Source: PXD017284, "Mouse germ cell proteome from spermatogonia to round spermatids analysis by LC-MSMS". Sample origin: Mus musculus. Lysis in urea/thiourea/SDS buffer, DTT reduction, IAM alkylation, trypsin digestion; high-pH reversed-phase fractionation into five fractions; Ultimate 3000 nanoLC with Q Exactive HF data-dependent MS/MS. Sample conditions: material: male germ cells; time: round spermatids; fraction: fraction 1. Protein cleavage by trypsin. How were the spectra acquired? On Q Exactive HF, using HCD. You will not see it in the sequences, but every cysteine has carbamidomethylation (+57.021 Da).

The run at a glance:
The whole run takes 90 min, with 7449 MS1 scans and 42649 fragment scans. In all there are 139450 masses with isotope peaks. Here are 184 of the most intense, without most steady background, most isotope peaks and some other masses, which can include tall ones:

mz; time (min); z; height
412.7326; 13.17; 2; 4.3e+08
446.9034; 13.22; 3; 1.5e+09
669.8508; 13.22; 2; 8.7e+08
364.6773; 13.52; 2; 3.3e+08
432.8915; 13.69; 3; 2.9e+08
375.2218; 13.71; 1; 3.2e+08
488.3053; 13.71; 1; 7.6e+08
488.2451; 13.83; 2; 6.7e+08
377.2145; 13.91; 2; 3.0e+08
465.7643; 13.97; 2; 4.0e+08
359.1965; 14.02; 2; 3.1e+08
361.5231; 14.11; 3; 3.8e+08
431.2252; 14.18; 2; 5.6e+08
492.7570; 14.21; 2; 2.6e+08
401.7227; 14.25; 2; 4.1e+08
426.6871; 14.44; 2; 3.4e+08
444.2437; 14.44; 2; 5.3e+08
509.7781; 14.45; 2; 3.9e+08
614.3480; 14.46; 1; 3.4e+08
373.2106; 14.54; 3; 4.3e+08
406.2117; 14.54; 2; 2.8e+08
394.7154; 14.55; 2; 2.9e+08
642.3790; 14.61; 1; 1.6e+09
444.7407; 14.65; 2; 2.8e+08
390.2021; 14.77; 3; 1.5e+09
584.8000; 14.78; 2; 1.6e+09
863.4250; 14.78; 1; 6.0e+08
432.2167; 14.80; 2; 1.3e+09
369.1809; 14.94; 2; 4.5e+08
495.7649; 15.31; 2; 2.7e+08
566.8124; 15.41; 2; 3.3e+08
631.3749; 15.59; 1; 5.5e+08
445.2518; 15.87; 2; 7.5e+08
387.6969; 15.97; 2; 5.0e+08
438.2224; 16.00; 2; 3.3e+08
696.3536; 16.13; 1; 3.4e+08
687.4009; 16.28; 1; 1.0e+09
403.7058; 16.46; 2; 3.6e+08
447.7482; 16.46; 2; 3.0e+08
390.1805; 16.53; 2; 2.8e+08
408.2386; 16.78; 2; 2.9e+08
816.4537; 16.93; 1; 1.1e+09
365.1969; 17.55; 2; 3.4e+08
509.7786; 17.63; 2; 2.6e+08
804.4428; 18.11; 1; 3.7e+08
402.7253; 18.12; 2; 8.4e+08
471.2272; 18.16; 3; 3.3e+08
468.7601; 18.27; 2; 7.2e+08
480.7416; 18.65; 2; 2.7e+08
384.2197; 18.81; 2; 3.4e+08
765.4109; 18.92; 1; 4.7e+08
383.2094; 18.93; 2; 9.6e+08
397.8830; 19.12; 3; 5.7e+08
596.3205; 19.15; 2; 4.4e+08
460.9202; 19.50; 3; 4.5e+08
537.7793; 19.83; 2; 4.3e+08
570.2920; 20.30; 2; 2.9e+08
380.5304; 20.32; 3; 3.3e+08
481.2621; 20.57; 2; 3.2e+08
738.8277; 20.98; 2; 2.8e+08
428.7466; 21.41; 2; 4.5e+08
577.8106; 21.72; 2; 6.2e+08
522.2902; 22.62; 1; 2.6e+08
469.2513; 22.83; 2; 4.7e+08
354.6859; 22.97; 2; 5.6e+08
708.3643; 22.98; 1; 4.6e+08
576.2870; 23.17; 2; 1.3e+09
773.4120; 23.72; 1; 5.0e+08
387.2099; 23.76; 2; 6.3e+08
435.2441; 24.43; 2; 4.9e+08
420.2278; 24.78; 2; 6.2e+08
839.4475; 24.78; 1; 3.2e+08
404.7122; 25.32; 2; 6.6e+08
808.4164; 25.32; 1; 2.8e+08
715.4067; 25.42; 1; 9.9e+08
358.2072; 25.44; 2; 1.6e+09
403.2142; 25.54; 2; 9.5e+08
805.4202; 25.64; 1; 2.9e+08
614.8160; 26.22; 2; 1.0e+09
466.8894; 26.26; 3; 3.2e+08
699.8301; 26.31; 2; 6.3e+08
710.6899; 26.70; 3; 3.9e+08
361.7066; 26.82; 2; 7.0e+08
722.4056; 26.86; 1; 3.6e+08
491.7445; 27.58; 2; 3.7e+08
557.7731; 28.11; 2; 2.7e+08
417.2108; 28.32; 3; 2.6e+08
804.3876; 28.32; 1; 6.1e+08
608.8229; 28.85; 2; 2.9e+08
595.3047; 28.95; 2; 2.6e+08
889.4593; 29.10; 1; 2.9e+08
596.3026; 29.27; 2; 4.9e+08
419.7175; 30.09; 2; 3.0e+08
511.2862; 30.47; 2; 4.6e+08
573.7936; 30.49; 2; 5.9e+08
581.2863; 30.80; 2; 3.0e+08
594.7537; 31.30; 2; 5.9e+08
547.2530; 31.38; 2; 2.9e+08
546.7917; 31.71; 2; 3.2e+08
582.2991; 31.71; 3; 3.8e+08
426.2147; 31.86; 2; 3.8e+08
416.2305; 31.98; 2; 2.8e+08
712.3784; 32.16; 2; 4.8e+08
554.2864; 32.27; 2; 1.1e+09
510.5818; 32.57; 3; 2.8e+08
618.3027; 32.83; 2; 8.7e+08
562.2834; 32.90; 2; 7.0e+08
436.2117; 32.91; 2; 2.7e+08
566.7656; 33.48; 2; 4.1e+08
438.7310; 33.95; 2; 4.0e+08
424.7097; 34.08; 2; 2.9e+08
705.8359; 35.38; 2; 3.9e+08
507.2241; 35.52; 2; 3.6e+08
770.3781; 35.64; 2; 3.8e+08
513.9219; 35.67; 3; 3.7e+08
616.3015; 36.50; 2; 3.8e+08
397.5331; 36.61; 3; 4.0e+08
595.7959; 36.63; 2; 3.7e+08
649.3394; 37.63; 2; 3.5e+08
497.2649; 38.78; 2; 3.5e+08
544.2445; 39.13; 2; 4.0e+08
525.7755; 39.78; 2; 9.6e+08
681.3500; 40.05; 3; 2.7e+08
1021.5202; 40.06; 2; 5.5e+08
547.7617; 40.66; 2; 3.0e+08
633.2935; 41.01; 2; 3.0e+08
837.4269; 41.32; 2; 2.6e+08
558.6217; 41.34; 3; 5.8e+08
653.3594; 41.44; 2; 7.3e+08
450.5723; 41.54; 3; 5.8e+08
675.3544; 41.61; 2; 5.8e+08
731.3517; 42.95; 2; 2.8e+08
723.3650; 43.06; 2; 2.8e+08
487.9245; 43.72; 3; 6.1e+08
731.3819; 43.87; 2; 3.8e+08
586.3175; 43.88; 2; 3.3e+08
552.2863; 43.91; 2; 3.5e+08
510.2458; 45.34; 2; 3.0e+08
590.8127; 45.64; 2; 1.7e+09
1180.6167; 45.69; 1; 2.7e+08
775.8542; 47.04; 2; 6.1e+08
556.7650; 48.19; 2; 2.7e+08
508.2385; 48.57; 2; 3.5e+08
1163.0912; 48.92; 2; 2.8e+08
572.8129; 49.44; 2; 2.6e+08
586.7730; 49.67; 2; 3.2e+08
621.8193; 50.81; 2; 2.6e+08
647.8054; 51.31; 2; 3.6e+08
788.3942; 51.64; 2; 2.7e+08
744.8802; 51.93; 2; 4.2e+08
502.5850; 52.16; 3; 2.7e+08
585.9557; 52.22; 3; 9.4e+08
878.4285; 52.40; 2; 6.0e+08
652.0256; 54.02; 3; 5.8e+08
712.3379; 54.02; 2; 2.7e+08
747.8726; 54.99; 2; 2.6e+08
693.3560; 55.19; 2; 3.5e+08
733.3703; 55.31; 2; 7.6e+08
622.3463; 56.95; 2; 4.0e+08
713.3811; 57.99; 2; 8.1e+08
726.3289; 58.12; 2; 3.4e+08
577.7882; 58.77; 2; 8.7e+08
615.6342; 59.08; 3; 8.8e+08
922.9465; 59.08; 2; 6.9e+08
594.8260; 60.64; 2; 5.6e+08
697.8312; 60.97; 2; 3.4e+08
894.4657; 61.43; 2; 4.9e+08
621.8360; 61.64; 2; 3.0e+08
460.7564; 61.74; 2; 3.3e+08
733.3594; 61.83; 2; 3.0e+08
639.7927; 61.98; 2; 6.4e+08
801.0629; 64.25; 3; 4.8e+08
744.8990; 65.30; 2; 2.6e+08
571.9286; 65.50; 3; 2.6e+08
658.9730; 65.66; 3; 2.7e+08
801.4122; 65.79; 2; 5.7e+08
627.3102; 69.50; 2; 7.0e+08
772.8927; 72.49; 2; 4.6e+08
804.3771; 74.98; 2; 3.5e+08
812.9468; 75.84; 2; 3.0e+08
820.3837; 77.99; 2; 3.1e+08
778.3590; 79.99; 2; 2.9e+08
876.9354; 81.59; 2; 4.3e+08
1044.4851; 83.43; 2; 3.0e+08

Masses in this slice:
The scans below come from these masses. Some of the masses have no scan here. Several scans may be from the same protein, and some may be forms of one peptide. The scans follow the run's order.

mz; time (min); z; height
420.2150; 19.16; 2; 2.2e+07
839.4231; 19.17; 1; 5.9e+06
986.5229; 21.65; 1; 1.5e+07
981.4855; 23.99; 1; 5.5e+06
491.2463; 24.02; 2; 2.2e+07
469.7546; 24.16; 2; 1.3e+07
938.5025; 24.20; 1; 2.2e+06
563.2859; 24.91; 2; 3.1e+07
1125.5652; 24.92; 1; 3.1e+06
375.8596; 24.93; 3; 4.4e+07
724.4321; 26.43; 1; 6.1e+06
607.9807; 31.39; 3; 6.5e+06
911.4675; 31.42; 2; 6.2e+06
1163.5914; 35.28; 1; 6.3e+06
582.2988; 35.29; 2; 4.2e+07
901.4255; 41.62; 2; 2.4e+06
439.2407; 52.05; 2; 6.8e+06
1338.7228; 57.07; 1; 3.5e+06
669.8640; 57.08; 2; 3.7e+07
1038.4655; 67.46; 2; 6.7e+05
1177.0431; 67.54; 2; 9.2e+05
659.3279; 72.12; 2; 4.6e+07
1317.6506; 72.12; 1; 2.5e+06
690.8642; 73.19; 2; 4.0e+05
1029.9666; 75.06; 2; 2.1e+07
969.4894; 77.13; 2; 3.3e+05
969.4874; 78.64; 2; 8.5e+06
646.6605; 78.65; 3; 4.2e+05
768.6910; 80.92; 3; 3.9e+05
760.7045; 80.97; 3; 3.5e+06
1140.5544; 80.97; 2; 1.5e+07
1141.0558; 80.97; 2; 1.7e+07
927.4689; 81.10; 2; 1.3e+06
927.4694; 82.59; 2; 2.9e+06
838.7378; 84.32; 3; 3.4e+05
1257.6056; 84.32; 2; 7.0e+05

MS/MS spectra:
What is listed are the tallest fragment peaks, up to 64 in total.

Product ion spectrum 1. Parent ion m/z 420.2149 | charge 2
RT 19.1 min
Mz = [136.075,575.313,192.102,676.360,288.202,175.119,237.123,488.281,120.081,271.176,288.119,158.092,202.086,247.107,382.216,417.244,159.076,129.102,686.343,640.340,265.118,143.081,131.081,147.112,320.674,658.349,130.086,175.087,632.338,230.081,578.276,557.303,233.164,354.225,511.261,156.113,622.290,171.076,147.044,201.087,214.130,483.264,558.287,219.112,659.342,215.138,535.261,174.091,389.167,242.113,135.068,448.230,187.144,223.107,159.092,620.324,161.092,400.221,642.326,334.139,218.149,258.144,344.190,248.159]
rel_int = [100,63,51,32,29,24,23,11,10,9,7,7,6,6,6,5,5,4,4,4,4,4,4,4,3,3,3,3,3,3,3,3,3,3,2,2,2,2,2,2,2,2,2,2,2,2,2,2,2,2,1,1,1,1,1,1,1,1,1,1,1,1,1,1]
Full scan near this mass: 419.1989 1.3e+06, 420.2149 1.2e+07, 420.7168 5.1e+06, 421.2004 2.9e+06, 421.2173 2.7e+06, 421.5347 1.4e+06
Peaks accounted for: SA-CO internal at 131.081, immonium Y at 136.075, y1-NH3 at 158.092, SA internal at 159.076, y1 at 175.119, AE internal at 201.087, a2 at 237.123, b2-H2O at 247.107, b2 at 265.118, y2-NH3 at 271.176, SAE internal at 288.119, y2 at 288.202, b3-H2O at 334.139, TSAE internal at 389.167, y3-NH3 at 400.221, y3 at 417.244, y4 at 488.281, y5-H2O at 557.303, y5-NH3 at 558.287, y5 at 575.313, y6-H2O at 658.349, y6 at 676.360
Putative peptide: YTSAELR
Probability: 99%

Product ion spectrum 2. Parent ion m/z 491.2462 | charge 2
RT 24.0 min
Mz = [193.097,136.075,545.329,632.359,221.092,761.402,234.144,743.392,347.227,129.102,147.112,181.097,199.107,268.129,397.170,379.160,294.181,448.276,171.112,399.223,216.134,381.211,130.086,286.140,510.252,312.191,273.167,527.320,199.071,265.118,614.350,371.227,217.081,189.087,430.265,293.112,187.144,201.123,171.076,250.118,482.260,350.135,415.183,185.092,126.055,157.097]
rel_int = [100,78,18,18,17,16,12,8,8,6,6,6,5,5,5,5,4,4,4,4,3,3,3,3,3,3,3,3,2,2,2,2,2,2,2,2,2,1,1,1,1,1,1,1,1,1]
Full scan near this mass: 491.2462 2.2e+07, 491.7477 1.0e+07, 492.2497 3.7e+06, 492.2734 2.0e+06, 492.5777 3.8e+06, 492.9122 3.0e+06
Peaks accounted for: y1-H2O at 129.102, y1-NH3 at 130.086, immonium Y at 136.075, y1 at 147.112, SP-CO internal at 157.097, PT-CO internal at 171.112, PT-H2O internal at 181.097, SP internal at 185.092, ES-CO internal at 189.087, a2 at 193.097, ES-H2O internal at 199.071, PT internal at 199.107, LS internal at 201.123, y2-H2O at 216.134, ES internal at 217.081, b2 at 221.092, y2 at 234.144, YE-CO internal at 265.118, SPT-H2O internal at 268.129, y5²⁺ at 273.167, SPT internal at 286.140, YE internal at 293.112, PTL-H2O internal at 294.181, PTL internal at 312.191, y3 at 347.227, b3 at 350.135, SPTL internal at 399.223, ESPT internal at 415.183, y4-H2O at 430.265, y4 at 448.276, y5-H2O at 527.320, y5 at 545.329, y6-H2O at 614.350, y6 at 632.359, y7-H2O at 743.392, y7 at 761.402
Putative peptide: GYESPTLSK
Probability: 99%

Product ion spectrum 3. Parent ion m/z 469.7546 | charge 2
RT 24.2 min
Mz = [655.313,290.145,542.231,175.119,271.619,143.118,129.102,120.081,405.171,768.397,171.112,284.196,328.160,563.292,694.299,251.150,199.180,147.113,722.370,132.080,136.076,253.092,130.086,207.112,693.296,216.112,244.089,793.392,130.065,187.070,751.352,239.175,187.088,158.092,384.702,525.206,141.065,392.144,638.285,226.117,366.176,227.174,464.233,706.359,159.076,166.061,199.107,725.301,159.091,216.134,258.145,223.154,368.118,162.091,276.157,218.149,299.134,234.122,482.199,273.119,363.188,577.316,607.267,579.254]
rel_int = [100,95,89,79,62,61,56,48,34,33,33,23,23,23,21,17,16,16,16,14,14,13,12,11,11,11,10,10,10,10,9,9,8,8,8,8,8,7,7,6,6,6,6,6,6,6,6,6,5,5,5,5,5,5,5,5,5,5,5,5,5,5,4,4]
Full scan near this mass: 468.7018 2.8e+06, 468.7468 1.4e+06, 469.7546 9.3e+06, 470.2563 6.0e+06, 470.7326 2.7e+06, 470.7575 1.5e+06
Peaks accounted for: a2 at 143.118, y1-NH3 at 158.092, b2 at 171.112, y1 at 175.119, LI-CO internal at 199.180, LH-CO internal at 223.154, LI internal at 227.174, LH internal at 251.150, HD internal at 253.092, y4²⁺ at 271.619, y2-NH3 at 273.119, b3 at 284.196, y2 at 290.145, y5²⁺ at 328.160, LHD internal at 366.176, HDD internal at 368.118, y6²⁺ at 384.702, y3 at 405.171, y4-NH3 at 525.206, y4 at 542.231, y5-NH3 at 638.285, y5 at 655.313, y6 at 768.397
Putative peptide: GLILHDDR
Probability: 99%

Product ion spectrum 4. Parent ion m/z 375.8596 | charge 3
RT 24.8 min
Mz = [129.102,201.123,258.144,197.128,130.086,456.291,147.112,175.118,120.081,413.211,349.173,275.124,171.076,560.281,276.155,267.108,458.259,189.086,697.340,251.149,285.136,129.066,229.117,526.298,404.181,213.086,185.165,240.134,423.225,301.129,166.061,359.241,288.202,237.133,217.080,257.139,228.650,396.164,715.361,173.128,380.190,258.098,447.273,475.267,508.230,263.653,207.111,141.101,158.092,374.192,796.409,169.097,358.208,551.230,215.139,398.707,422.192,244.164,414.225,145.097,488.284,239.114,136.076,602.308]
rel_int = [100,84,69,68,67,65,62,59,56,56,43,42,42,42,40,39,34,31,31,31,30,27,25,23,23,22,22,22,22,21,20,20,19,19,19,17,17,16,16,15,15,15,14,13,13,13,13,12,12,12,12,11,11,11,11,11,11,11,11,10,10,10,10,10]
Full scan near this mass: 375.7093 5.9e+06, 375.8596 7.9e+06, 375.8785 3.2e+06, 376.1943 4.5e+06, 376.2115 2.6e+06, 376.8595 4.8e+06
Peaks accounted for: immonium F at 120.081, y1-H2O at 129.102, y1-NH3 at 130.086, y1 at 147.112, a2 at 189.086, b2 at 217.080, y2-H2O at 258.144, y2 at 276.155, y5²⁺ at 349.173, VHH internal at 374.192, y6²⁺ at 398.707, HHF internal at 422.192, y3 at 423.225, y4 at 560.281, y5 at 697.340, y6 at 796.409
Putative peptide: TDLVHHFEK
Probability: 99%

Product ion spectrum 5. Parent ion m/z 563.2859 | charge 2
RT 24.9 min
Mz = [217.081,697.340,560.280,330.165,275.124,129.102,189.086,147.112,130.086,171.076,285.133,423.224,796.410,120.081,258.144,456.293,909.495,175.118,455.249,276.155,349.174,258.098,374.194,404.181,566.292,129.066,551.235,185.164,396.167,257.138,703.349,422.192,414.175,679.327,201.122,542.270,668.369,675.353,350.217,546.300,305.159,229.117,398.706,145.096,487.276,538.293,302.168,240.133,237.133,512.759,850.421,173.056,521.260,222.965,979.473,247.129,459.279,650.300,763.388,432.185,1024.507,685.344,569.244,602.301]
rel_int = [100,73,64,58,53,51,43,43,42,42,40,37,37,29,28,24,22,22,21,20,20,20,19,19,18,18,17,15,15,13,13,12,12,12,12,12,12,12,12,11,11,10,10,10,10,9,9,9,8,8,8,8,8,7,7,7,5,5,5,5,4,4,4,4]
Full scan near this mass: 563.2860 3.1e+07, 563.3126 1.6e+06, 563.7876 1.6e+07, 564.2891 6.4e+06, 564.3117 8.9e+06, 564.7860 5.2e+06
The same neutral mass as scan 4, in a different charge state and at about the same time. The peaks in common include scan 4's y1, y2, y3, y4, y5, y5²⁺, y6 and y6²⁺.
Peaks accounted for: immonium F at 120.081, y1-H2O at 129.102, y1-NH3 at 130.086, y1 at 147.112, a2 at 189.086, DL-CO internal at 201.122, b2 at 217.081, DL internal at 229.117, VH internal at 237.133, HH-CO internal at 247.129, HF-CO internal at 257.138, y2-H2O at 258.144, HH internal at 275.124, y2 at 276.155, HF internal at 285.133, a3 at 302.168, b3 at 330.165, y5²⁺ at 349.174, LVH internal at 350.217, VHH internal at 374.194, HFE-H2O internal at 396.167, y6²⁺ at 398.706, HFE internal at 414.175, HHF internal at 422.192, y3 at 423.224, y7²⁺ at 455.249, LVHH internal at 487.276, y8²⁺ at 512.759, VHHF internal at 521.260, y4-H2O at 542.270, HHFE internal at 551.235, y4 at 560.280, b5 at 566.292, a6 at 675.353, y5-H2O at 679.327, b6-H2O at 685.344, y5 at 697.340, b6 at 703.349, y6 at 796.410, b7 at 850.421, y7 at 909.495, b8 at 979.473, y8 at 1024.507
Putative peptide: TDLVHHFEK
Probability: 99%

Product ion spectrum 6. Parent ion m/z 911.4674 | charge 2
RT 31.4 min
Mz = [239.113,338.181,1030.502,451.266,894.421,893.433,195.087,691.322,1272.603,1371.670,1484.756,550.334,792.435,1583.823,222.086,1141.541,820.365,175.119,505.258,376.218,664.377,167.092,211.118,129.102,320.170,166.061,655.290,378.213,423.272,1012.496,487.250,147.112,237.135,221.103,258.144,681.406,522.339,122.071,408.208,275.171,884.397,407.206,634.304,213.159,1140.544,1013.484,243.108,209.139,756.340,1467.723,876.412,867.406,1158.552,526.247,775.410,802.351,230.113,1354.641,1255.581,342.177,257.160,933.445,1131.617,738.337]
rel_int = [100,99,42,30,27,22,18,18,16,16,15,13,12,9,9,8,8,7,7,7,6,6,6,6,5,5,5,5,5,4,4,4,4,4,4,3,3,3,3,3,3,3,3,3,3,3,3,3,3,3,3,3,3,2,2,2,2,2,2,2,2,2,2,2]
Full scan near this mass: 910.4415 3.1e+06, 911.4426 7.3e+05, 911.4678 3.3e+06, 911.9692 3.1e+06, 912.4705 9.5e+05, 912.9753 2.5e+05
Peaks accounted for: y1-H2O at 129.102, y1 at 147.112, HV-CO internal at 209.139, a2 at 211.118, VI internal at 213.159, b2-H2O at 221.103, TQ internal at 230.113, HV internal at 237.135, b2 at 239.113, NQ internal at 243.108, y2-H2O at 257.160, y2-NH3 at 258.144, y2 at 275.171, b3-H2O at 320.170, b3 at 338.181, VNQ internal at 342.177, y3 at 376.218, a4 at 423.272, b4 at 451.266, y4-H2O at 487.250, y4 at 505.258, a5 at 522.339, PLEGE internal at 526.247, b5 at 550.334, y5 at 634.304, PLEGEE internal at 655.290, b6 at 664.377, y6 at 691.322, b7-NH3 at 775.410, b7 at 792.435, y7-H2O at 802.351, y7 at 820.365, y8 at 933.445, y9-H2O at 1012.496, y9-NH3 at 1013.484, y9 at 1030.502, b10 at 1131.617, y10-H2O at 1140.544, y10-NH3 at 1141.541, y10 at 1158.552, y11-NH3 at 1255.581, y11 at 1272.603, y12-NH3 at 1354.641, y12 at 1371.670, y13-NH3 at 1467.723, y13 at 1484.756, y14 at 1583.823
Putative peptide: THVIVNQPLEGEETQK
Probability: 99%

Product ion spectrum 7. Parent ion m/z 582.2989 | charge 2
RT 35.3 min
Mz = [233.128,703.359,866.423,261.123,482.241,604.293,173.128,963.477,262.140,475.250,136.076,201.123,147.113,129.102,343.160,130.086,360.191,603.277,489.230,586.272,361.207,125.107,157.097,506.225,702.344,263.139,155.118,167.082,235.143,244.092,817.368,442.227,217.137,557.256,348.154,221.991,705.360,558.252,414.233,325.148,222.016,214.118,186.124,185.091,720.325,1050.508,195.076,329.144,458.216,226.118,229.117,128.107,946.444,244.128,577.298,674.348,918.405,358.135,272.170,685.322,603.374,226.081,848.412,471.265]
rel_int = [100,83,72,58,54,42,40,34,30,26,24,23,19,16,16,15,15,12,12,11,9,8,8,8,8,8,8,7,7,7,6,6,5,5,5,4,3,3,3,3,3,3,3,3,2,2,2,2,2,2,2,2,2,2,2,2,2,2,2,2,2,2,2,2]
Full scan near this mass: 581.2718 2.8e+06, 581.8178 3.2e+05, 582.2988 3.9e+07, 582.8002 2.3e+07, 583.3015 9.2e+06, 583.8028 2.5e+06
Peaks accounted for: y1-H2O at 129.102, y1-NH3 at 130.086, immonium Y at 136.076, y1 at 147.113, SP-CO internal at 157.097, SP-H2O internal at 167.082, a2 at 173.128, SP internal at 185.091, NV-CO internal at 186.124, b2 at 201.123, NV internal at 214.118, EN-H2O internal at 226.081, VE internal at 229.117, PY-CO internal at 233.128, YV-CO internal at 235.143, EN internal at 244.092, y2-H2O at 244.128, PY internal at 261.123, y2 at 262.140, YV internal at 263.139, VEN-H2O internal at 325.148, NVD internal at 329.144, VEN internal at 343.160, SPY internal at 348.154, PYV internal at 360.191, y3 at 361.207, VENV internal at 442.227, y4 at 475.250, y8²⁺ at 482.241, PYVE internal at 489.230, YVEN internal at 506.225, PYVEN internal at 603.277, y5 at 604.293, PYVENV internal at 702.344, y6 at 703.359, y7-H2O at 848.412, y7 at 866.423, y8-NH3 at 946.444, y8 at 963.477, y9 at 1050.508
Putative peptide: LSPYVENVDK
Probability: 99%

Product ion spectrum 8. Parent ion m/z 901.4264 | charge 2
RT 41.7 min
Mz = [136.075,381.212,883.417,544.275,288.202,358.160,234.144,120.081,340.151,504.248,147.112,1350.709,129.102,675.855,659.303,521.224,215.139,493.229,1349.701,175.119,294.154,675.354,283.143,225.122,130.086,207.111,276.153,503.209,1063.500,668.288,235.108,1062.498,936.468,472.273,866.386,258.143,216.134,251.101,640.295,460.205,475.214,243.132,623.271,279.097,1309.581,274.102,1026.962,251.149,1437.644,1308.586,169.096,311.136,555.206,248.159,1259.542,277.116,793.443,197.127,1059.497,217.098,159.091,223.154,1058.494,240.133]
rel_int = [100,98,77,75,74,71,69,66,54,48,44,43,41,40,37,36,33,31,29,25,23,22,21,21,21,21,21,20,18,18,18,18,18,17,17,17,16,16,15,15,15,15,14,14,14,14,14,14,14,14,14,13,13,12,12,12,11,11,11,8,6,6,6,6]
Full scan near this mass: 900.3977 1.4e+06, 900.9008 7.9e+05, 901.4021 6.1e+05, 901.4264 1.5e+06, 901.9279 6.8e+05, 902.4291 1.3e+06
Peaks accounted for: a2 at 129.102, y1-NH3 at 130.086, immonium Y at 136.075, y1 at 147.112, immonium W at 159.091, y2 at 248.159, b3 at 294.154, b6 at 623.271, b8 at 866.386, y9 at 936.468, y12 at 1308.586, y12 iso1 at 1309.581, y13 at 1437.644
Putative peptide: GVHAEEGWPNSAYGVTK
Probability: 90%

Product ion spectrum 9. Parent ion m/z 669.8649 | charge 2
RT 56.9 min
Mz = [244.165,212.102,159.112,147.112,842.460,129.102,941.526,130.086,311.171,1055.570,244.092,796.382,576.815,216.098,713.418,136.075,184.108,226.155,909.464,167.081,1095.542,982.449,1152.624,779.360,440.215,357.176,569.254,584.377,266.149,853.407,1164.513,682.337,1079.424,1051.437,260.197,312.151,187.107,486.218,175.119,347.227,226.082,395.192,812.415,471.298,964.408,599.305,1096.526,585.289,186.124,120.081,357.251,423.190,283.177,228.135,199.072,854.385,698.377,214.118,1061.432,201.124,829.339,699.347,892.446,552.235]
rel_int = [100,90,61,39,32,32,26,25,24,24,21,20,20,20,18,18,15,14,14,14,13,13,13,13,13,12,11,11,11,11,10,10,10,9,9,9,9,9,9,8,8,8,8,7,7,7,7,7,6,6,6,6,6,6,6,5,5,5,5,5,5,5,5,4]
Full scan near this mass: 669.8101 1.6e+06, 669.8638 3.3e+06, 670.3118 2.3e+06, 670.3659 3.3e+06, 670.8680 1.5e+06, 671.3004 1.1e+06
Peaks accounted for: y1-H2O at 129.102, y1-NH3 at 130.086, y1 at 147.112, a2 at 159.112, PN-CO internal at 184.108, NV-CO internal at 186.124, b2 at 187.107, PN internal at 212.102, NV internal at 214.118, y2-H2O at 226.155, LN internal at 228.135, y2 at 244.165, b3-H2O at 266.149, VPN internal at 311.171, ELN internal at 357.176, y3 at 357.251, PNVE internal at 440.215, EELN internal at 486.218, PNVEE internal at 569.254, y10²⁺ at 576.815, y5 at 584.377, PNVEEL internal at 682.337, y6 at 713.418, y7 at 842.460, y8 at 941.526, y9 at 1055.570, y10 at 1152.624
Putative peptide: SVPNVEELNIPK
Probability: 99%

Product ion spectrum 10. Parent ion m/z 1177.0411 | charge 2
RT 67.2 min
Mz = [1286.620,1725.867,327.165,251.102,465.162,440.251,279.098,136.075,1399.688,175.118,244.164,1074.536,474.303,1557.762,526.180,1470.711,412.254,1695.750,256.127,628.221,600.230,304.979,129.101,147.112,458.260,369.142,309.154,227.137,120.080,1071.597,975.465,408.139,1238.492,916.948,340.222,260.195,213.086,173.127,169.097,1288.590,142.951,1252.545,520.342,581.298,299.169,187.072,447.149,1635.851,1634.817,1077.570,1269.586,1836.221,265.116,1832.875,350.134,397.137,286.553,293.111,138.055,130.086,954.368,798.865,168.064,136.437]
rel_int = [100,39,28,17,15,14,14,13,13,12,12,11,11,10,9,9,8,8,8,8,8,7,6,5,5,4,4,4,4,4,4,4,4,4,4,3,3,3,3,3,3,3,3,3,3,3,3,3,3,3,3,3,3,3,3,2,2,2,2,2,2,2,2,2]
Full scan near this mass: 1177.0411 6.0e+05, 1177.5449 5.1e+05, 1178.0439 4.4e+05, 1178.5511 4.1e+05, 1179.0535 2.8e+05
Peaks accounted for: immonium Y at 136.075, PA internal at 169.097, y1 at 175.118, EG internal at 187.072, PD internal at 213.086, a2 at 251.102, PAS internal at 256.127, YE-CO internal at 265.116, b2 at 279.098, YE internal at 293.111, PASA internal at 327.165, YEG internal at 350.134, b3 at 408.139, PASAI internal at 440.251, b4-H2O at 447.149, b4 at 465.162, y4 at 474.303, a5 at 600.230, b5 at 628.221, b9 at 954.368, y8 at 975.465, y9 at 1074.536, y11-NH3 at 1269.586, y11 at 1286.620, y12 at 1399.688, y14 at 1557.762, y16 at 1725.867
Putative peptide: DYEGYPASAIPDVQEEDTVVR
Probability: 99%

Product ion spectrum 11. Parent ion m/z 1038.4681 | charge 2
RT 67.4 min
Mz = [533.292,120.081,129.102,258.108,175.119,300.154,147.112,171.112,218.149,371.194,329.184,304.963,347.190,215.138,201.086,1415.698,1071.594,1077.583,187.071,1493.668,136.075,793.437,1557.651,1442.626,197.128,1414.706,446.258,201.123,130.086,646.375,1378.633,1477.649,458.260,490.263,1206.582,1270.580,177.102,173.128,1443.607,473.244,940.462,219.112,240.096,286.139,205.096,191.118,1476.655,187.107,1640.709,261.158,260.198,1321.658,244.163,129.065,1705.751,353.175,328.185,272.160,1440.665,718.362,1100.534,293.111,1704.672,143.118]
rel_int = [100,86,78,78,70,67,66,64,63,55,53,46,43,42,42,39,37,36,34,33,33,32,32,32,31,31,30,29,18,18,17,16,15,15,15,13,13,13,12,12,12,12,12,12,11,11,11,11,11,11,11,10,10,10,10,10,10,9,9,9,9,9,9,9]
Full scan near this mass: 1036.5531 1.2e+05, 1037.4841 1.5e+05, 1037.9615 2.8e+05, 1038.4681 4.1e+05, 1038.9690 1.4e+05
Peaks accounted for: immonium F at 120.081, y1-H2O at 129.102, y1-NH3 at 130.086, a2 at 143.118, y1 at 147.112, b2 at 171.112, GE internal at 187.071, SV internal at 187.107, AF-CO internal at 191.118, EA internal at 201.086, y2-NH3 at 201.123, y2 at 218.149, AF internal at 219.112, GEA-H2O internal at 240.096, GEA internal at 258.108, FL internal at 261.158, a3 at 272.160, b3 at 300.154, y3-H2O at 329.184, y3 at 347.190, b4-H2O at 353.175, b4 at 371.194, y4 at 446.258, y5 at 533.292, y6 at 646.375, y7 at 793.437, y8 at 940.462, y11 at 1270.580, y13-CH4SO at 1378.633, y13 at 1442.626, y14-CH4SO at 1493.668, y14 at 1557.651
Putative peptide: LGEAFDGDNSEM(+15.99)FLSVEAK via the M+1 peak
Probability: 99%

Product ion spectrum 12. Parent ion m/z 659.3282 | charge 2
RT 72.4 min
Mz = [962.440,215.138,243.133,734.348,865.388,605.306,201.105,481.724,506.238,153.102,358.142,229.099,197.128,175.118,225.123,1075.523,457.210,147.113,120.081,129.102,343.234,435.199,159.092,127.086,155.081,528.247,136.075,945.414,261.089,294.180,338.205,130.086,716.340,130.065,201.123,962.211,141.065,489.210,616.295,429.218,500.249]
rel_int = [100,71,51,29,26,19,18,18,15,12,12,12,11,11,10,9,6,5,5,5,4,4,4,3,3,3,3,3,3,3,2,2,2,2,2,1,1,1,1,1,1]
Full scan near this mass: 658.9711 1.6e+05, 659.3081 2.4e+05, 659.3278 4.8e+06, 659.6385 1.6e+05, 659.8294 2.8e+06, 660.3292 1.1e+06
Peaks accounted for: y1 at 175.118, PM-CO internal at 201.105, a2 at 215.138, b2-H2O at 225.123, PM internal at 229.099, b2 at 243.133, ME internal at 261.089, b3-H2O at 338.205, PME internal at 358.142, y3 at 435.199, PMEV internal at 457.210, y8²⁺ at 481.724, y4-NH3 at 489.210, y4 at 506.238, PMEVA internal at 528.247, y5 at 605.306, y6-H2O at 716.340, y6 at 734.348, y7 at 865.388, y8-NH3 at 945.414, y8 at 962.440, y9 at 1075.523
Putative peptide: ELLPMEVAMER
Probability: 99%

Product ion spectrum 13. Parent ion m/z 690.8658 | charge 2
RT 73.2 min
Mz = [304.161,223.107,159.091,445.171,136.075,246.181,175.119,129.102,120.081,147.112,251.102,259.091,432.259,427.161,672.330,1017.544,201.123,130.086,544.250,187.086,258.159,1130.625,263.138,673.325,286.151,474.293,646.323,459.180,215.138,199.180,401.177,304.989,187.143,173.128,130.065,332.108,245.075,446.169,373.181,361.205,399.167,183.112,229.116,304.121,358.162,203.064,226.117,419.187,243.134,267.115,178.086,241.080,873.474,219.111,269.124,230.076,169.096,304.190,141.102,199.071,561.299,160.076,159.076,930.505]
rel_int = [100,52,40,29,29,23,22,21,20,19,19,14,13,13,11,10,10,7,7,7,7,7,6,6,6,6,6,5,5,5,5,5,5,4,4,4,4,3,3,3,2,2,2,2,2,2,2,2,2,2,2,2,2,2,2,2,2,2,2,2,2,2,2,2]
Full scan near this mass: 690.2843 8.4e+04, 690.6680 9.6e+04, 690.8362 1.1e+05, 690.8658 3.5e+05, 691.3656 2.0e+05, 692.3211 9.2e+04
Peaks accounted for: y1-H2O at 129.102, y1-NH3 at 130.086, immonium Y at 136.075, y1 at 147.112, a2 at 223.107, y2 at 246.181, b2 at 251.102, SDE internal at 332.108, DEL internal at 358.162, y3 at 361.205, y4 at 474.293, y8 at 930.505, y9 at 1017.544, y10 at 1130.625
Putative peptide: SYLSDELVLDVK
Probability: 99%

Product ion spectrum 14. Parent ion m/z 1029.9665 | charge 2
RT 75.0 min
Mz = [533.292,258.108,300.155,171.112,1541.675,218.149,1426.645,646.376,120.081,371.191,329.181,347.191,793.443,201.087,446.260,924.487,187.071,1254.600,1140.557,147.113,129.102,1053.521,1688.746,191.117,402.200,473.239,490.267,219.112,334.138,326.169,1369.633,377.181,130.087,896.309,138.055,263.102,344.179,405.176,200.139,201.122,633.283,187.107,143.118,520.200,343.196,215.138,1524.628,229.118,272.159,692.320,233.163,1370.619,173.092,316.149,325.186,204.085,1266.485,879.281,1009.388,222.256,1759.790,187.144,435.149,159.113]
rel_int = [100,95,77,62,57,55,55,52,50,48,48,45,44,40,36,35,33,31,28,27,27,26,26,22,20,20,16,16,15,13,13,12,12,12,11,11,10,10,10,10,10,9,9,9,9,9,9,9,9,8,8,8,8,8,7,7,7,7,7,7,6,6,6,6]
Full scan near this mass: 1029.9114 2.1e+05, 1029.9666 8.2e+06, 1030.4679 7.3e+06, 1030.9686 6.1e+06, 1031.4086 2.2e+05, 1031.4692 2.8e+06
Peaks accounted for: immonium F at 120.081, y1-H2O at 129.102, y1-NH3 at 130.087, a2 at 143.118, y1 at 147.113, SV-CO internal at 159.113, b2 at 171.112, EA-CO internal at 173.092, GE internal at 187.071, SV internal at 187.107, AF-CO internal at 191.117, y2-H2O at 200.139, EA internal at 201.087, y2-NH3 at 201.122, y2 at 218.149, AF internal at 219.112, VE internal at 229.118, GEA internal at 258.108, FD internal at 263.102, a3 at 272.159, b3 at 300.155, SVE internal at 316.149, y3-H2O at 329.181, AFD internal at 334.138, a4 at 343.196, y3 at 347.191, b4 at 371.191, GEAF internal at 405.176, FDGD internal at 435.149, y4 at 446.260, y5 at 533.292, b6 at 633.283, y6 at 646.376, y7 at 793.443, y8 at 924.487, y9 at 1053.521, y10 at 1140.557, y11 at 1254.600, b12 at 1266.485, y12 at 1369.633, y13 at 1426.645, y14 at 1541.675, y15 at 1688.746, y16 at 1759.790
Putative peptide: LGEAFDGDNSEMFLSVEAK
Probability: 99%

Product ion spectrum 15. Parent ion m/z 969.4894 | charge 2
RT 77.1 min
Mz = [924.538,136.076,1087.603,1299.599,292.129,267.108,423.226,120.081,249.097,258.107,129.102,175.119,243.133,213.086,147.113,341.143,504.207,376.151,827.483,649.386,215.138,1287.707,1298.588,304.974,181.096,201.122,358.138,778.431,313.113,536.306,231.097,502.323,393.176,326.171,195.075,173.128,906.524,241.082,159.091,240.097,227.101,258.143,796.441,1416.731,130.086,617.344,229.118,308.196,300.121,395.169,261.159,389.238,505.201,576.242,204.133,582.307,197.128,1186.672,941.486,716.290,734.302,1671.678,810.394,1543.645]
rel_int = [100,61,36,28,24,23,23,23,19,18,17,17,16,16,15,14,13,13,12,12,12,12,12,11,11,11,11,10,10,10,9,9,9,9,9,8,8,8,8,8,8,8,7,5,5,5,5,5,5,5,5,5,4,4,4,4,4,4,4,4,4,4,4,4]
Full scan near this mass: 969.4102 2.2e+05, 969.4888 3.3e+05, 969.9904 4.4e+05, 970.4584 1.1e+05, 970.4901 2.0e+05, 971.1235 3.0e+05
Peaks accounted for: y1-H2O at 129.102, y1-NH3 at 130.086, immonium Y at 136.076, y1 at 147.113, TV-CO internal at 173.128, TV internal at 201.122, b2-H2O at 213.086, LE-CO internal at 215.138, LD internal at 229.118, b2 at 231.097, QE-H2O internal at 240.097, LE internal at 243.133, QE internal at 258.107, y2-H2O at 258.143, YQ internal at 292.129, PPL internal at 308.196, PLD internal at 326.171, b3-H2O at 376.151, y3 at 389.238, TYQ internal at 393.176, PPLD internal at 423.226, y4 at 502.323, b4-H2O at 504.207, PPLDI internal at 536.306, y5 at 617.344, PPLDIL internal at 649.386, b6-H2O at 734.302, y7 at 827.483, y8-H2O at 906.524, y8 at 924.538, y9 at 1087.603, y10 at 1186.672, y11 at 1287.707
Putative peptide: ETYQETVYPPLDILEK
Probability: 99%

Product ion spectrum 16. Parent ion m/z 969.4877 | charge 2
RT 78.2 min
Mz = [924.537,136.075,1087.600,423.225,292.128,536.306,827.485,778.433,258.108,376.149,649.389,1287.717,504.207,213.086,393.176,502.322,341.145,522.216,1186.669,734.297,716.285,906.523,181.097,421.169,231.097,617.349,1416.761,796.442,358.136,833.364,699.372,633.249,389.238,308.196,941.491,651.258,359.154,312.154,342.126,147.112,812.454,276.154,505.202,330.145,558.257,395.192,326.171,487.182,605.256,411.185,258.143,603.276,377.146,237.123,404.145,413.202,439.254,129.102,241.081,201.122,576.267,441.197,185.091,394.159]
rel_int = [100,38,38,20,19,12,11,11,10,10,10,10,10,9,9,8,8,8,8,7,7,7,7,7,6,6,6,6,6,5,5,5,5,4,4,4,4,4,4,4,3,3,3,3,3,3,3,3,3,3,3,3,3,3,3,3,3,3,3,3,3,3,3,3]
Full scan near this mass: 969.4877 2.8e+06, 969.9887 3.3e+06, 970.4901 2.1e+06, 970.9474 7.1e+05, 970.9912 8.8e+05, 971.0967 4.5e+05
Same precursor as scan 15. Shared peaks include scan 15's y3, y4, y5, y7, y8, y9, y10 and y11.
Peaks accounted for: y1-H2O at 129.102, immonium Y at 136.075, y1 at 147.112, TV internal at 201.122, b2-H2O at 213.086, b2 at 231.097, QE internal at 258.108, y2-H2O at 258.143, y2 at 276.154, YQ internal at 292.128, PPL internal at 308.196, PLD internal at 326.171, QET-H2O internal at 341.145, QET internal at 359.154, b3-H2O at 376.149, y3 at 389.238, TYQ internal at 393.176, b3 at 394.159, YQE internal at 421.169, PPLD internal at 423.225, PLDI internal at 439.254, y4 at 502.322, b4-H2O at 504.207, b4 at 522.216, PPLDI internal at 536.306, y5 at 617.349, b5-H2O at 633.249, PPLDIL internal at 649.389, b5 at 651.258, b6-H2O at 734.297, y7 at 827.485, b7-H2O at 833.364, y8-H2O at 906.523, y8 at 924.537, y9 at 1087.600, y10 at 1186.669, y11 at 1287.717, y12 at 1416.761
Putative peptide: ETYQETVYPPLDILEK
Probability: 99%

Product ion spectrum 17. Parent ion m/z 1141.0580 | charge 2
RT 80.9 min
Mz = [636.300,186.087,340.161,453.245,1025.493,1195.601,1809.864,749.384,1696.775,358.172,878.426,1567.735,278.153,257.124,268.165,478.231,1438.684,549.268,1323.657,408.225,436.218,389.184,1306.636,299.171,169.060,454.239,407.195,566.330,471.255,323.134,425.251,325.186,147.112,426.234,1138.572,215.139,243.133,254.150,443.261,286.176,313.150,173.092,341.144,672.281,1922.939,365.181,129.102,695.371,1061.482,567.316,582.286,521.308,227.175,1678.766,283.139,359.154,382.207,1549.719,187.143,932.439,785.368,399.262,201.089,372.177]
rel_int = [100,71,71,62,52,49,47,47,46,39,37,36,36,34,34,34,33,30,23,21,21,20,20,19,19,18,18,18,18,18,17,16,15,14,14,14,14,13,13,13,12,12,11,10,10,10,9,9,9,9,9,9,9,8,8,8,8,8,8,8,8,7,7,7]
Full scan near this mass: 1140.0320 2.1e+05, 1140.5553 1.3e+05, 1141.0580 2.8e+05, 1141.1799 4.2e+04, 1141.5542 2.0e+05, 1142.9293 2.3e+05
Peaks accounted for: y1-H2O at 129.102, y1 at 147.112, b2-NH3 at 169.060, AT internal at 173.092, b2 at 186.087, TI-CO internal at 187.143, TI internal at 215.139, IL internal at 227.175, LE internal at 243.133, b3 at 257.124, ATI-H2O internal at 268.165, y2 at 278.153, ATI internal at 286.176, QGL internal at 299.171, b4-H2O at 340.161, b4-NH3 at 341.144, b4 at 358.172, SAAE internal at 359.154, LEE internal at 372.177, y3-H2O at 389.184, ATIL internal at 399.262, y3 at 407.195, a5 at 443.261, b5-H2O at 453.245, b5 at 471.255, y4 at 478.231, y5 at 549.268, b6-H2O at 566.330, b6-NH3 at 567.316, y6 at 636.300, b7-H2O at 695.371, y7 at 749.384, y8 at 878.426, y9 at 1025.493, y10 at 1138.572, y11 at 1195.601, y12-NH3 at 1306.636, y12 at 1323.657, y13 at 1438.684, y14-H2O at 1549.719, y14 at 1567.735, y15-H2O at 1678.766, y15 at 1696.775, y16 at 1809.864, y17 at 1922.939
Putative peptide: GQATILEEDQGLFEISAAEMK via the M+1 peak
Probability: 99%

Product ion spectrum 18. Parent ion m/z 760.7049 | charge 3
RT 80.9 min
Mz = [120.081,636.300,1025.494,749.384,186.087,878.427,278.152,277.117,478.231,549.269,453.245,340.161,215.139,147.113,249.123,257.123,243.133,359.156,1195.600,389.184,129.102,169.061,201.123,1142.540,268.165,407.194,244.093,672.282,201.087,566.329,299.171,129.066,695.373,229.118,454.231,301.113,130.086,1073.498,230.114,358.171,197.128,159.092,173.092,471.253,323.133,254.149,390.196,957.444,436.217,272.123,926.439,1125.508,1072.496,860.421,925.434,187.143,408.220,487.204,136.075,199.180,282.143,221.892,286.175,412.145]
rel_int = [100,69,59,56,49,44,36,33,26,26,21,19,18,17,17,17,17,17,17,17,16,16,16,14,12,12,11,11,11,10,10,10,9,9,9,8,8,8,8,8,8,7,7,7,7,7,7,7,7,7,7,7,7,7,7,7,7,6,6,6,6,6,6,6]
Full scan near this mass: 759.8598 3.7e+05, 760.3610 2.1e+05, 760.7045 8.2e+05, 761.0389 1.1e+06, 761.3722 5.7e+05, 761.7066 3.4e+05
Peaks accounted for: immonium F at 120.081, y1-H2O at 129.102, y1-NH3 at 130.086, y1 at 147.113, b2-NH3 at 169.061, AT internal at 173.092, b2 at 186.087, TI-CO internal at 187.143, TI-H2O internal at 197.128, AE internal at 201.087, IS internal at 201.123, TI internal at 215.139, SAA internal at 230.114, LE internal at 243.133, DQ internal at 244.093, FE-CO internal at 249.123, b3 at 257.123, ATI-H2O internal at 268.165, AAE internal at 272.123, FE internal at 277.117, y2 at 278.152, ATI internal at 286.175, QGL internal at 299.171, DQG internal at 301.113, b4-H2O at 340.161, b4 at 358.171, SAAE internal at 359.156, y3-H2O at 389.184, y3 at 407.194, b5-H2O at 453.245, b5-NH3 at 454.231, b5 at 471.253, y4 at 478.231, LEED internal at 487.204, y5 at 549.269, b6-H2O at 566.329, y6 at 636.300, b7-H2O at 695.373, y7 at 749.384, y8-H2O at 860.421, y8 at 878.427, b9 at 957.444, y9 at 1025.494, b11-NH3 at 1125.508, y11 at 1195.600
Putative peptide: GQATILEEDQGLFEISAAEMK
Probability: 99%

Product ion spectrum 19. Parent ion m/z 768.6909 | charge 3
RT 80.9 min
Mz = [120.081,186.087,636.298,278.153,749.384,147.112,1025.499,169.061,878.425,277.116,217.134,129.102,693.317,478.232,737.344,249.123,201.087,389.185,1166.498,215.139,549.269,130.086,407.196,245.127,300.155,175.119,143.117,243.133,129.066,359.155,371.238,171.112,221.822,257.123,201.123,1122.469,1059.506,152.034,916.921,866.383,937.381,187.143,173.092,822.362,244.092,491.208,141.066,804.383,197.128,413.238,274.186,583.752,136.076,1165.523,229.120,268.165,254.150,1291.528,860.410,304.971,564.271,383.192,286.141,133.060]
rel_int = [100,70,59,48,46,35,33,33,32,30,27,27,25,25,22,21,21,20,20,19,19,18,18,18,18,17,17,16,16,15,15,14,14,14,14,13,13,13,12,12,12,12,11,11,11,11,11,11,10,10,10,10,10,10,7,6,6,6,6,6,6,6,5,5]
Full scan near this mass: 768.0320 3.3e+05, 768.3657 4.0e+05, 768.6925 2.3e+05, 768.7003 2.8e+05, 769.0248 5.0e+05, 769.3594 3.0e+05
Relative to scan 18, the neutral mass is about 23.96 Da heavier. Shared peaks include that scan's y2, y3, y4, y5, y6, y7, y8 and y9.
Peaks accounted for: immonium F at 120.081, y1-H2O at 129.102, y1-NH3 at 130.086, GL-CO internal at 143.117, y1 at 147.112, b2-NH3 at 169.061, GL internal at 171.112, AT internal at 173.092, b2 at 186.087, TI-CO internal at 187.143, TI-H2O internal at 197.128, AE internal at 201.087, IS internal at 201.123, TI internal at 215.139, EI internal at 243.133, DQ internal at 244.092, FE-CO internal at 249.123, b3 at 257.123, FE internal at 277.116, y2 at 278.153, SAAE internal at 359.155, y3-H2O at 389.185, y3 at 407.196, y4 at 478.232, y5 at 549.269, y6 at 636.298, b7 at 737.344, y7 at 749.384, y8-H2O at 860.410, b8 at 866.383, y8 at 878.425, y9 at 1025.499, b11 at 1166.498
Putative peptide: GQATILEEDQGLFEISAAEMK with an aluminium ion in place of three protons (+23.958 Da); the site is not settled
Probability: 90%

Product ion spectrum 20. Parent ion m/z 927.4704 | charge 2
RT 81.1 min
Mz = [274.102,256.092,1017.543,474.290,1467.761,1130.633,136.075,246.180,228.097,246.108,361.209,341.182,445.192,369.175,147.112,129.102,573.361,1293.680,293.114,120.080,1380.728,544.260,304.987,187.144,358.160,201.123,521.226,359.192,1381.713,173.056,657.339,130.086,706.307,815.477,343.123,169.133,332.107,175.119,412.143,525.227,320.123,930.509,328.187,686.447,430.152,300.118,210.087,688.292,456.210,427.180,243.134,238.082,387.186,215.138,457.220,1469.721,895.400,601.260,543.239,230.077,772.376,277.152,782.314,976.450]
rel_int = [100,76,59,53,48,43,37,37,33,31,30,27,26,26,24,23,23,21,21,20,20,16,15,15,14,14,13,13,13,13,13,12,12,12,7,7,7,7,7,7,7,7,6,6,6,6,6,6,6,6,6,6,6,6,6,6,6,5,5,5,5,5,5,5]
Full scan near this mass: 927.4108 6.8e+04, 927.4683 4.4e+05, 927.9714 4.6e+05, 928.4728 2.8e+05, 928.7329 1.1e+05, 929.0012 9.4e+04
Compared with scan 13, this peptide measures about 473.21 Da heavier. The peaks in common include scan 13's y1, y2, y3, y4, y8, y9 and y10.
Peaks accounted for: y1-H2O at 129.102, y1-NH3 at 130.086, immonium Y at 136.075, y1 at 147.112, b2 at 173.056, TI-CO internal at 187.144, IS internal at 201.123, TI internal at 215.138, EL internal at 243.134, a3 at 246.108, y2 at 246.180, b3-H2O at 256.092, b3 at 274.102, YL internal at 277.152, VLD internal at 328.187, SDE internal at 332.107, DEL internal at 358.160, a4 at 359.192, y3 at 361.209, b4-H2O at 369.175, b4 at 387.186, LSDE internal at 445.192, b5-H2O at 456.210, y4 at 474.290, b6-H2O at 543.239, y5 at 573.361, y6 at 686.447, b7-H2O at 706.307, y7 at 815.477, y8 at 930.509, y9 at 1017.543, y10 at 1130.633, y11 at 1293.680, y12 at 1380.728, y13 at 1467.761
Putative peptide: N(+0.98)GTISSYLSDELVLDVK
Probability: 98%

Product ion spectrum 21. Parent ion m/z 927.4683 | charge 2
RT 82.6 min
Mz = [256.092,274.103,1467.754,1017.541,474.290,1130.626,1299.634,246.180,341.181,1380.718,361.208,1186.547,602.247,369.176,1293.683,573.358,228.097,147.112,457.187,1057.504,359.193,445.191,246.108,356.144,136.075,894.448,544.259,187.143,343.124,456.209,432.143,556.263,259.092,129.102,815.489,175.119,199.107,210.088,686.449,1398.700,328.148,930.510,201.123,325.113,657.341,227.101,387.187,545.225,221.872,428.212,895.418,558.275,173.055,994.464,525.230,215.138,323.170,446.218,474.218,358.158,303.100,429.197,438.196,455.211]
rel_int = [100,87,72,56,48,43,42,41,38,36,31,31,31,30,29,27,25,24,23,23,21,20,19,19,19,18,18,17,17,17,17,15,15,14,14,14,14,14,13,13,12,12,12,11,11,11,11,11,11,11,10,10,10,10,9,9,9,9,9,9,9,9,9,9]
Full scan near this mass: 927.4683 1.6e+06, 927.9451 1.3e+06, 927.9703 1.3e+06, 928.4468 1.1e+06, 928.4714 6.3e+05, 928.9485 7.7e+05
The same precursor as scan 20. Recurring here: that scan's y6, y7, y8, y9, y10, y11, y12 and y13.
Peaks accounted for: y1-H2O at 129.102, immonium Y at 136.075, y1 at 147.112, b2 at 173.055, TI-CO internal at 187.143, IS internal at 201.123, TI internal at 215.138, a3 at 246.108, y2 at 246.180, b3-H2O at 256.092, b3 at 274.103, DEL internal at 358.158, a4 at 359.193, y3 at 361.208, b4-H2O at 369.176, b4 at 387.187, LSDE internal at 445.191, b5-H2O at 456.209, b5-NH3 at 457.187, b5 at 474.218, y4 at 474.290, y5 at 573.358, y6 at 686.449, y7 at 815.489, y8 at 930.510, y9 at 1017.541, y10 at 1130.626, y11 at 1293.683, y12 at 1380.718, y13 at 1467.754
Putative peptide: N(+0.98)GTISSYLSDELVLDVK
Probability: 95%

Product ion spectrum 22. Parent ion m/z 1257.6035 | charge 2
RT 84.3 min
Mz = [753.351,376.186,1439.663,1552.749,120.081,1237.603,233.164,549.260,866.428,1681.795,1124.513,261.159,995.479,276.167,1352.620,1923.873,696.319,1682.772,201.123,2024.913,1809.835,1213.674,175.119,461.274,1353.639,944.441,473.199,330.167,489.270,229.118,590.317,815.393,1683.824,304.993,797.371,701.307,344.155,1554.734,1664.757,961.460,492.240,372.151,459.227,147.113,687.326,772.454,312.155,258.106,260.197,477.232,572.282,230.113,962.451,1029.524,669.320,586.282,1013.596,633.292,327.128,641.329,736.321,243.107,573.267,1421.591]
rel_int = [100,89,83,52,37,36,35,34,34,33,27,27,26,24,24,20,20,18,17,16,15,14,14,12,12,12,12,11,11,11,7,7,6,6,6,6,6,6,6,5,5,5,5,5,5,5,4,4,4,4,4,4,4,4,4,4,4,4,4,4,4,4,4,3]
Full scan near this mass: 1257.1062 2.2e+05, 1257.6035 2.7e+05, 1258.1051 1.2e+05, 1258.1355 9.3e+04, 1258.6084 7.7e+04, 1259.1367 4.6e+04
Peaks accounted for: immonium F at 120.081, y1 at 175.119, IS internal at 201.123, ID internal at 229.118, QE-CO internal at 230.113, a2 at 233.164, NQ internal at 243.107, QE internal at 258.106, b2 at 261.159, y2 at 276.167, DIT-H2O internal at 312.155, DIT internal at 330.167, TNQ internal at 344.155, NQE internal at 372.151, b3 at 376.186, a4 at 461.274, TNQE internal at 473.199, b4 at 489.270, y4 at 492.240, y5 at 549.260, b5 at 590.317, b6-NH3 at 687.326, y6 at 696.319, y7-NH3 at 736.321, y7 at 753.351, b7-NH3 at 815.393, y8 at 866.428, b8-NH3 at 944.441, b8 at 961.460, y17²⁺ at 962.451, y9 at 995.479, y10 at 1124.513, y11 at 1237.603, y12 at 1352.620, y13 at 1439.663, y14 at 1552.749, y15-NH3 at 1664.757, y15 at 1681.795, y16 at 1809.835, y17 at 1923.873, y18 at 2024.913
Putative peptide: FIDITNQEISDLEEIGFGSETR via the M+1 peak
Probability: 99%

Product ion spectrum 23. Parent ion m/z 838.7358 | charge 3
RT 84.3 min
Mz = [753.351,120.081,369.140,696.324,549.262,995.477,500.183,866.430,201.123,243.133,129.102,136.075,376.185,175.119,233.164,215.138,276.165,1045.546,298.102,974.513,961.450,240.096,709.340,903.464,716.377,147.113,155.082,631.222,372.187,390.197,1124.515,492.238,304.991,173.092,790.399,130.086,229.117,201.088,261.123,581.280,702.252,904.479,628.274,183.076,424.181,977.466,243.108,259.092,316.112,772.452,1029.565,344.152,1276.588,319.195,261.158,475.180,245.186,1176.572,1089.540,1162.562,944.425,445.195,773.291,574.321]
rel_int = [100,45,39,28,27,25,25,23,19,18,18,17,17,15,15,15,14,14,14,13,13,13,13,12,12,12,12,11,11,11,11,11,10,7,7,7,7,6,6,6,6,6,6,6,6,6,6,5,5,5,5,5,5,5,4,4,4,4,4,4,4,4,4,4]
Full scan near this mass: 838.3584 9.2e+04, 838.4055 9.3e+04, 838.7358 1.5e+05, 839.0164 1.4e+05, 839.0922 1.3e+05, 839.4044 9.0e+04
Peaks accounted for: immonium F at 120.081, y1 at 175.119, IS internal at 201.123, IT internal at 215.138, ID internal at 229.117, a2 at 233.164, NQ internal at 243.108, EI internal at 243.133, EE internal at 259.092, b2 at 261.158, y2 at 276.165, TNQ internal at 344.152, b3 at 376.185, y4 at 492.238, y5 at 549.262, y6 at 696.324, y7 at 753.351, y8 at 866.430, b8-NH3 at 944.425, b8 at 961.450, y9-H2O at 977.466, y9 at 995.477, y10 at 1124.515, b11 at 1276.588
Putative peptide: FIDITNQEISDLEEIGFGSETR via the M+1 peak
Probability: 98%

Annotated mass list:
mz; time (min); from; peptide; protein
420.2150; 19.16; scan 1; YTSAELR; Crybg3
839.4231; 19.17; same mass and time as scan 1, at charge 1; YTSAELR; Crybg3
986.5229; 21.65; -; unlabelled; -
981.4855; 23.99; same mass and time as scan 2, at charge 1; GYESPTLSK; Crybg3
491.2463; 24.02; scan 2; GYESPTLSK; Crybg3
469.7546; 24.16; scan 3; GLILHDDR; Crybg3
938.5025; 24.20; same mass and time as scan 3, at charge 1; GLILHDDR; Crybg3
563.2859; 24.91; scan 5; TDLVHHFEK; Crybg3
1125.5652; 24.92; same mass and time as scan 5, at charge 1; TDLVHHFEK; Crybg3
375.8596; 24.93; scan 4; TDLVHHFEK; Crybg3
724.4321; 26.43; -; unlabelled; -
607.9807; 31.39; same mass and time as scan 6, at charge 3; THVIVNQPLEGEETQK; Crybg3
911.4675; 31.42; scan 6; THVIVNQPLEGEETQK; Crybg3
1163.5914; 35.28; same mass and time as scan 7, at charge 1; LSPYVENVDK; Crybg3
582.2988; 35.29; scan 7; LSPYVENVDK; Crybg3
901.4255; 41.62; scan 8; GVHAEEGWPNSAYGVTK; Cbr1
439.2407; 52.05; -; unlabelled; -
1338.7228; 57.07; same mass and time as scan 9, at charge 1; SVPNVEELNIPK; Crybg3
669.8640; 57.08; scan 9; SVPNVEELNIPK; Crybg3
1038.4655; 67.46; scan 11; LGEAFDGDNSEM(+15.99)FLSVEAK via the M+1 peak; Crybg3
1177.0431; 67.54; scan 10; DYEGYPASAIPDVQEEDTVVR; Crybg3
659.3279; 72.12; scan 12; ELLPMEVAMER; Crybg3
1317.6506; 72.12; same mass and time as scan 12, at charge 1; ELLPMEVAMER; Crybg3
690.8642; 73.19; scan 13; SYLSDELVLDVK; Crybg3
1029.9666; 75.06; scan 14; LGEAFDGDNSEMFLSVEAK; Crybg3
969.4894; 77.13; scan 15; ETYQETVYPPLDILEK; Crybg3
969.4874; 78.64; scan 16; ETYQETVYPPLDILEK; Crybg3
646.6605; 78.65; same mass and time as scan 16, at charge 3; ETYQETVYPPLDILEK; Crybg3
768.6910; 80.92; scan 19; GQATILEEDQGLFEISAAEMK with an aluminium ion in place of three protons (+23.958 Da) (unlocalised); Crybg3
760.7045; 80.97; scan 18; GQATILEEDQGLFEISAAEMK; Crybg3
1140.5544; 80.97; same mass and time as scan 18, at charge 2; GQATILEEDQGLFEISAAEMK; Crybg3
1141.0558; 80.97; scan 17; GQATILEEDQGLFEISAAEMK via the M+1 peak; Crybg3
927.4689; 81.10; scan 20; N(+0.98)GTISSYLSDELVLDVK; Crybg3
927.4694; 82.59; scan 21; N(+0.98)GTISSYLSDELVLDVK; Crybg3
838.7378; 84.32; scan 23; FIDITNQEISDLEEIGFGSETR via the M+1 peak; Crybg3
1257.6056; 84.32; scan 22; FIDITNQEISDLEEIGFGSETR via the M+1 peak; Crybg3

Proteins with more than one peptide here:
- Scans 1, 2, 3, 4, 5, 6, 7, 9, 10, 11, 12, 13, 14, 15, 16, 17, 18, 19, 20, 21, 22 and 23: 15 peptides of Beta-gamma crystallin domain containing 3 (Crybg3, A0A338P6N4). These scans cover residues 1790-1805, 1843-1853, 1900-1907, 1914-1943, 1998-2004, 2029-2037, 2041-2059, 2256-2265, 2389-2400, 2421-2441, 2567-2588, 2907-2923 and 2931-2946 of its 2952 residues.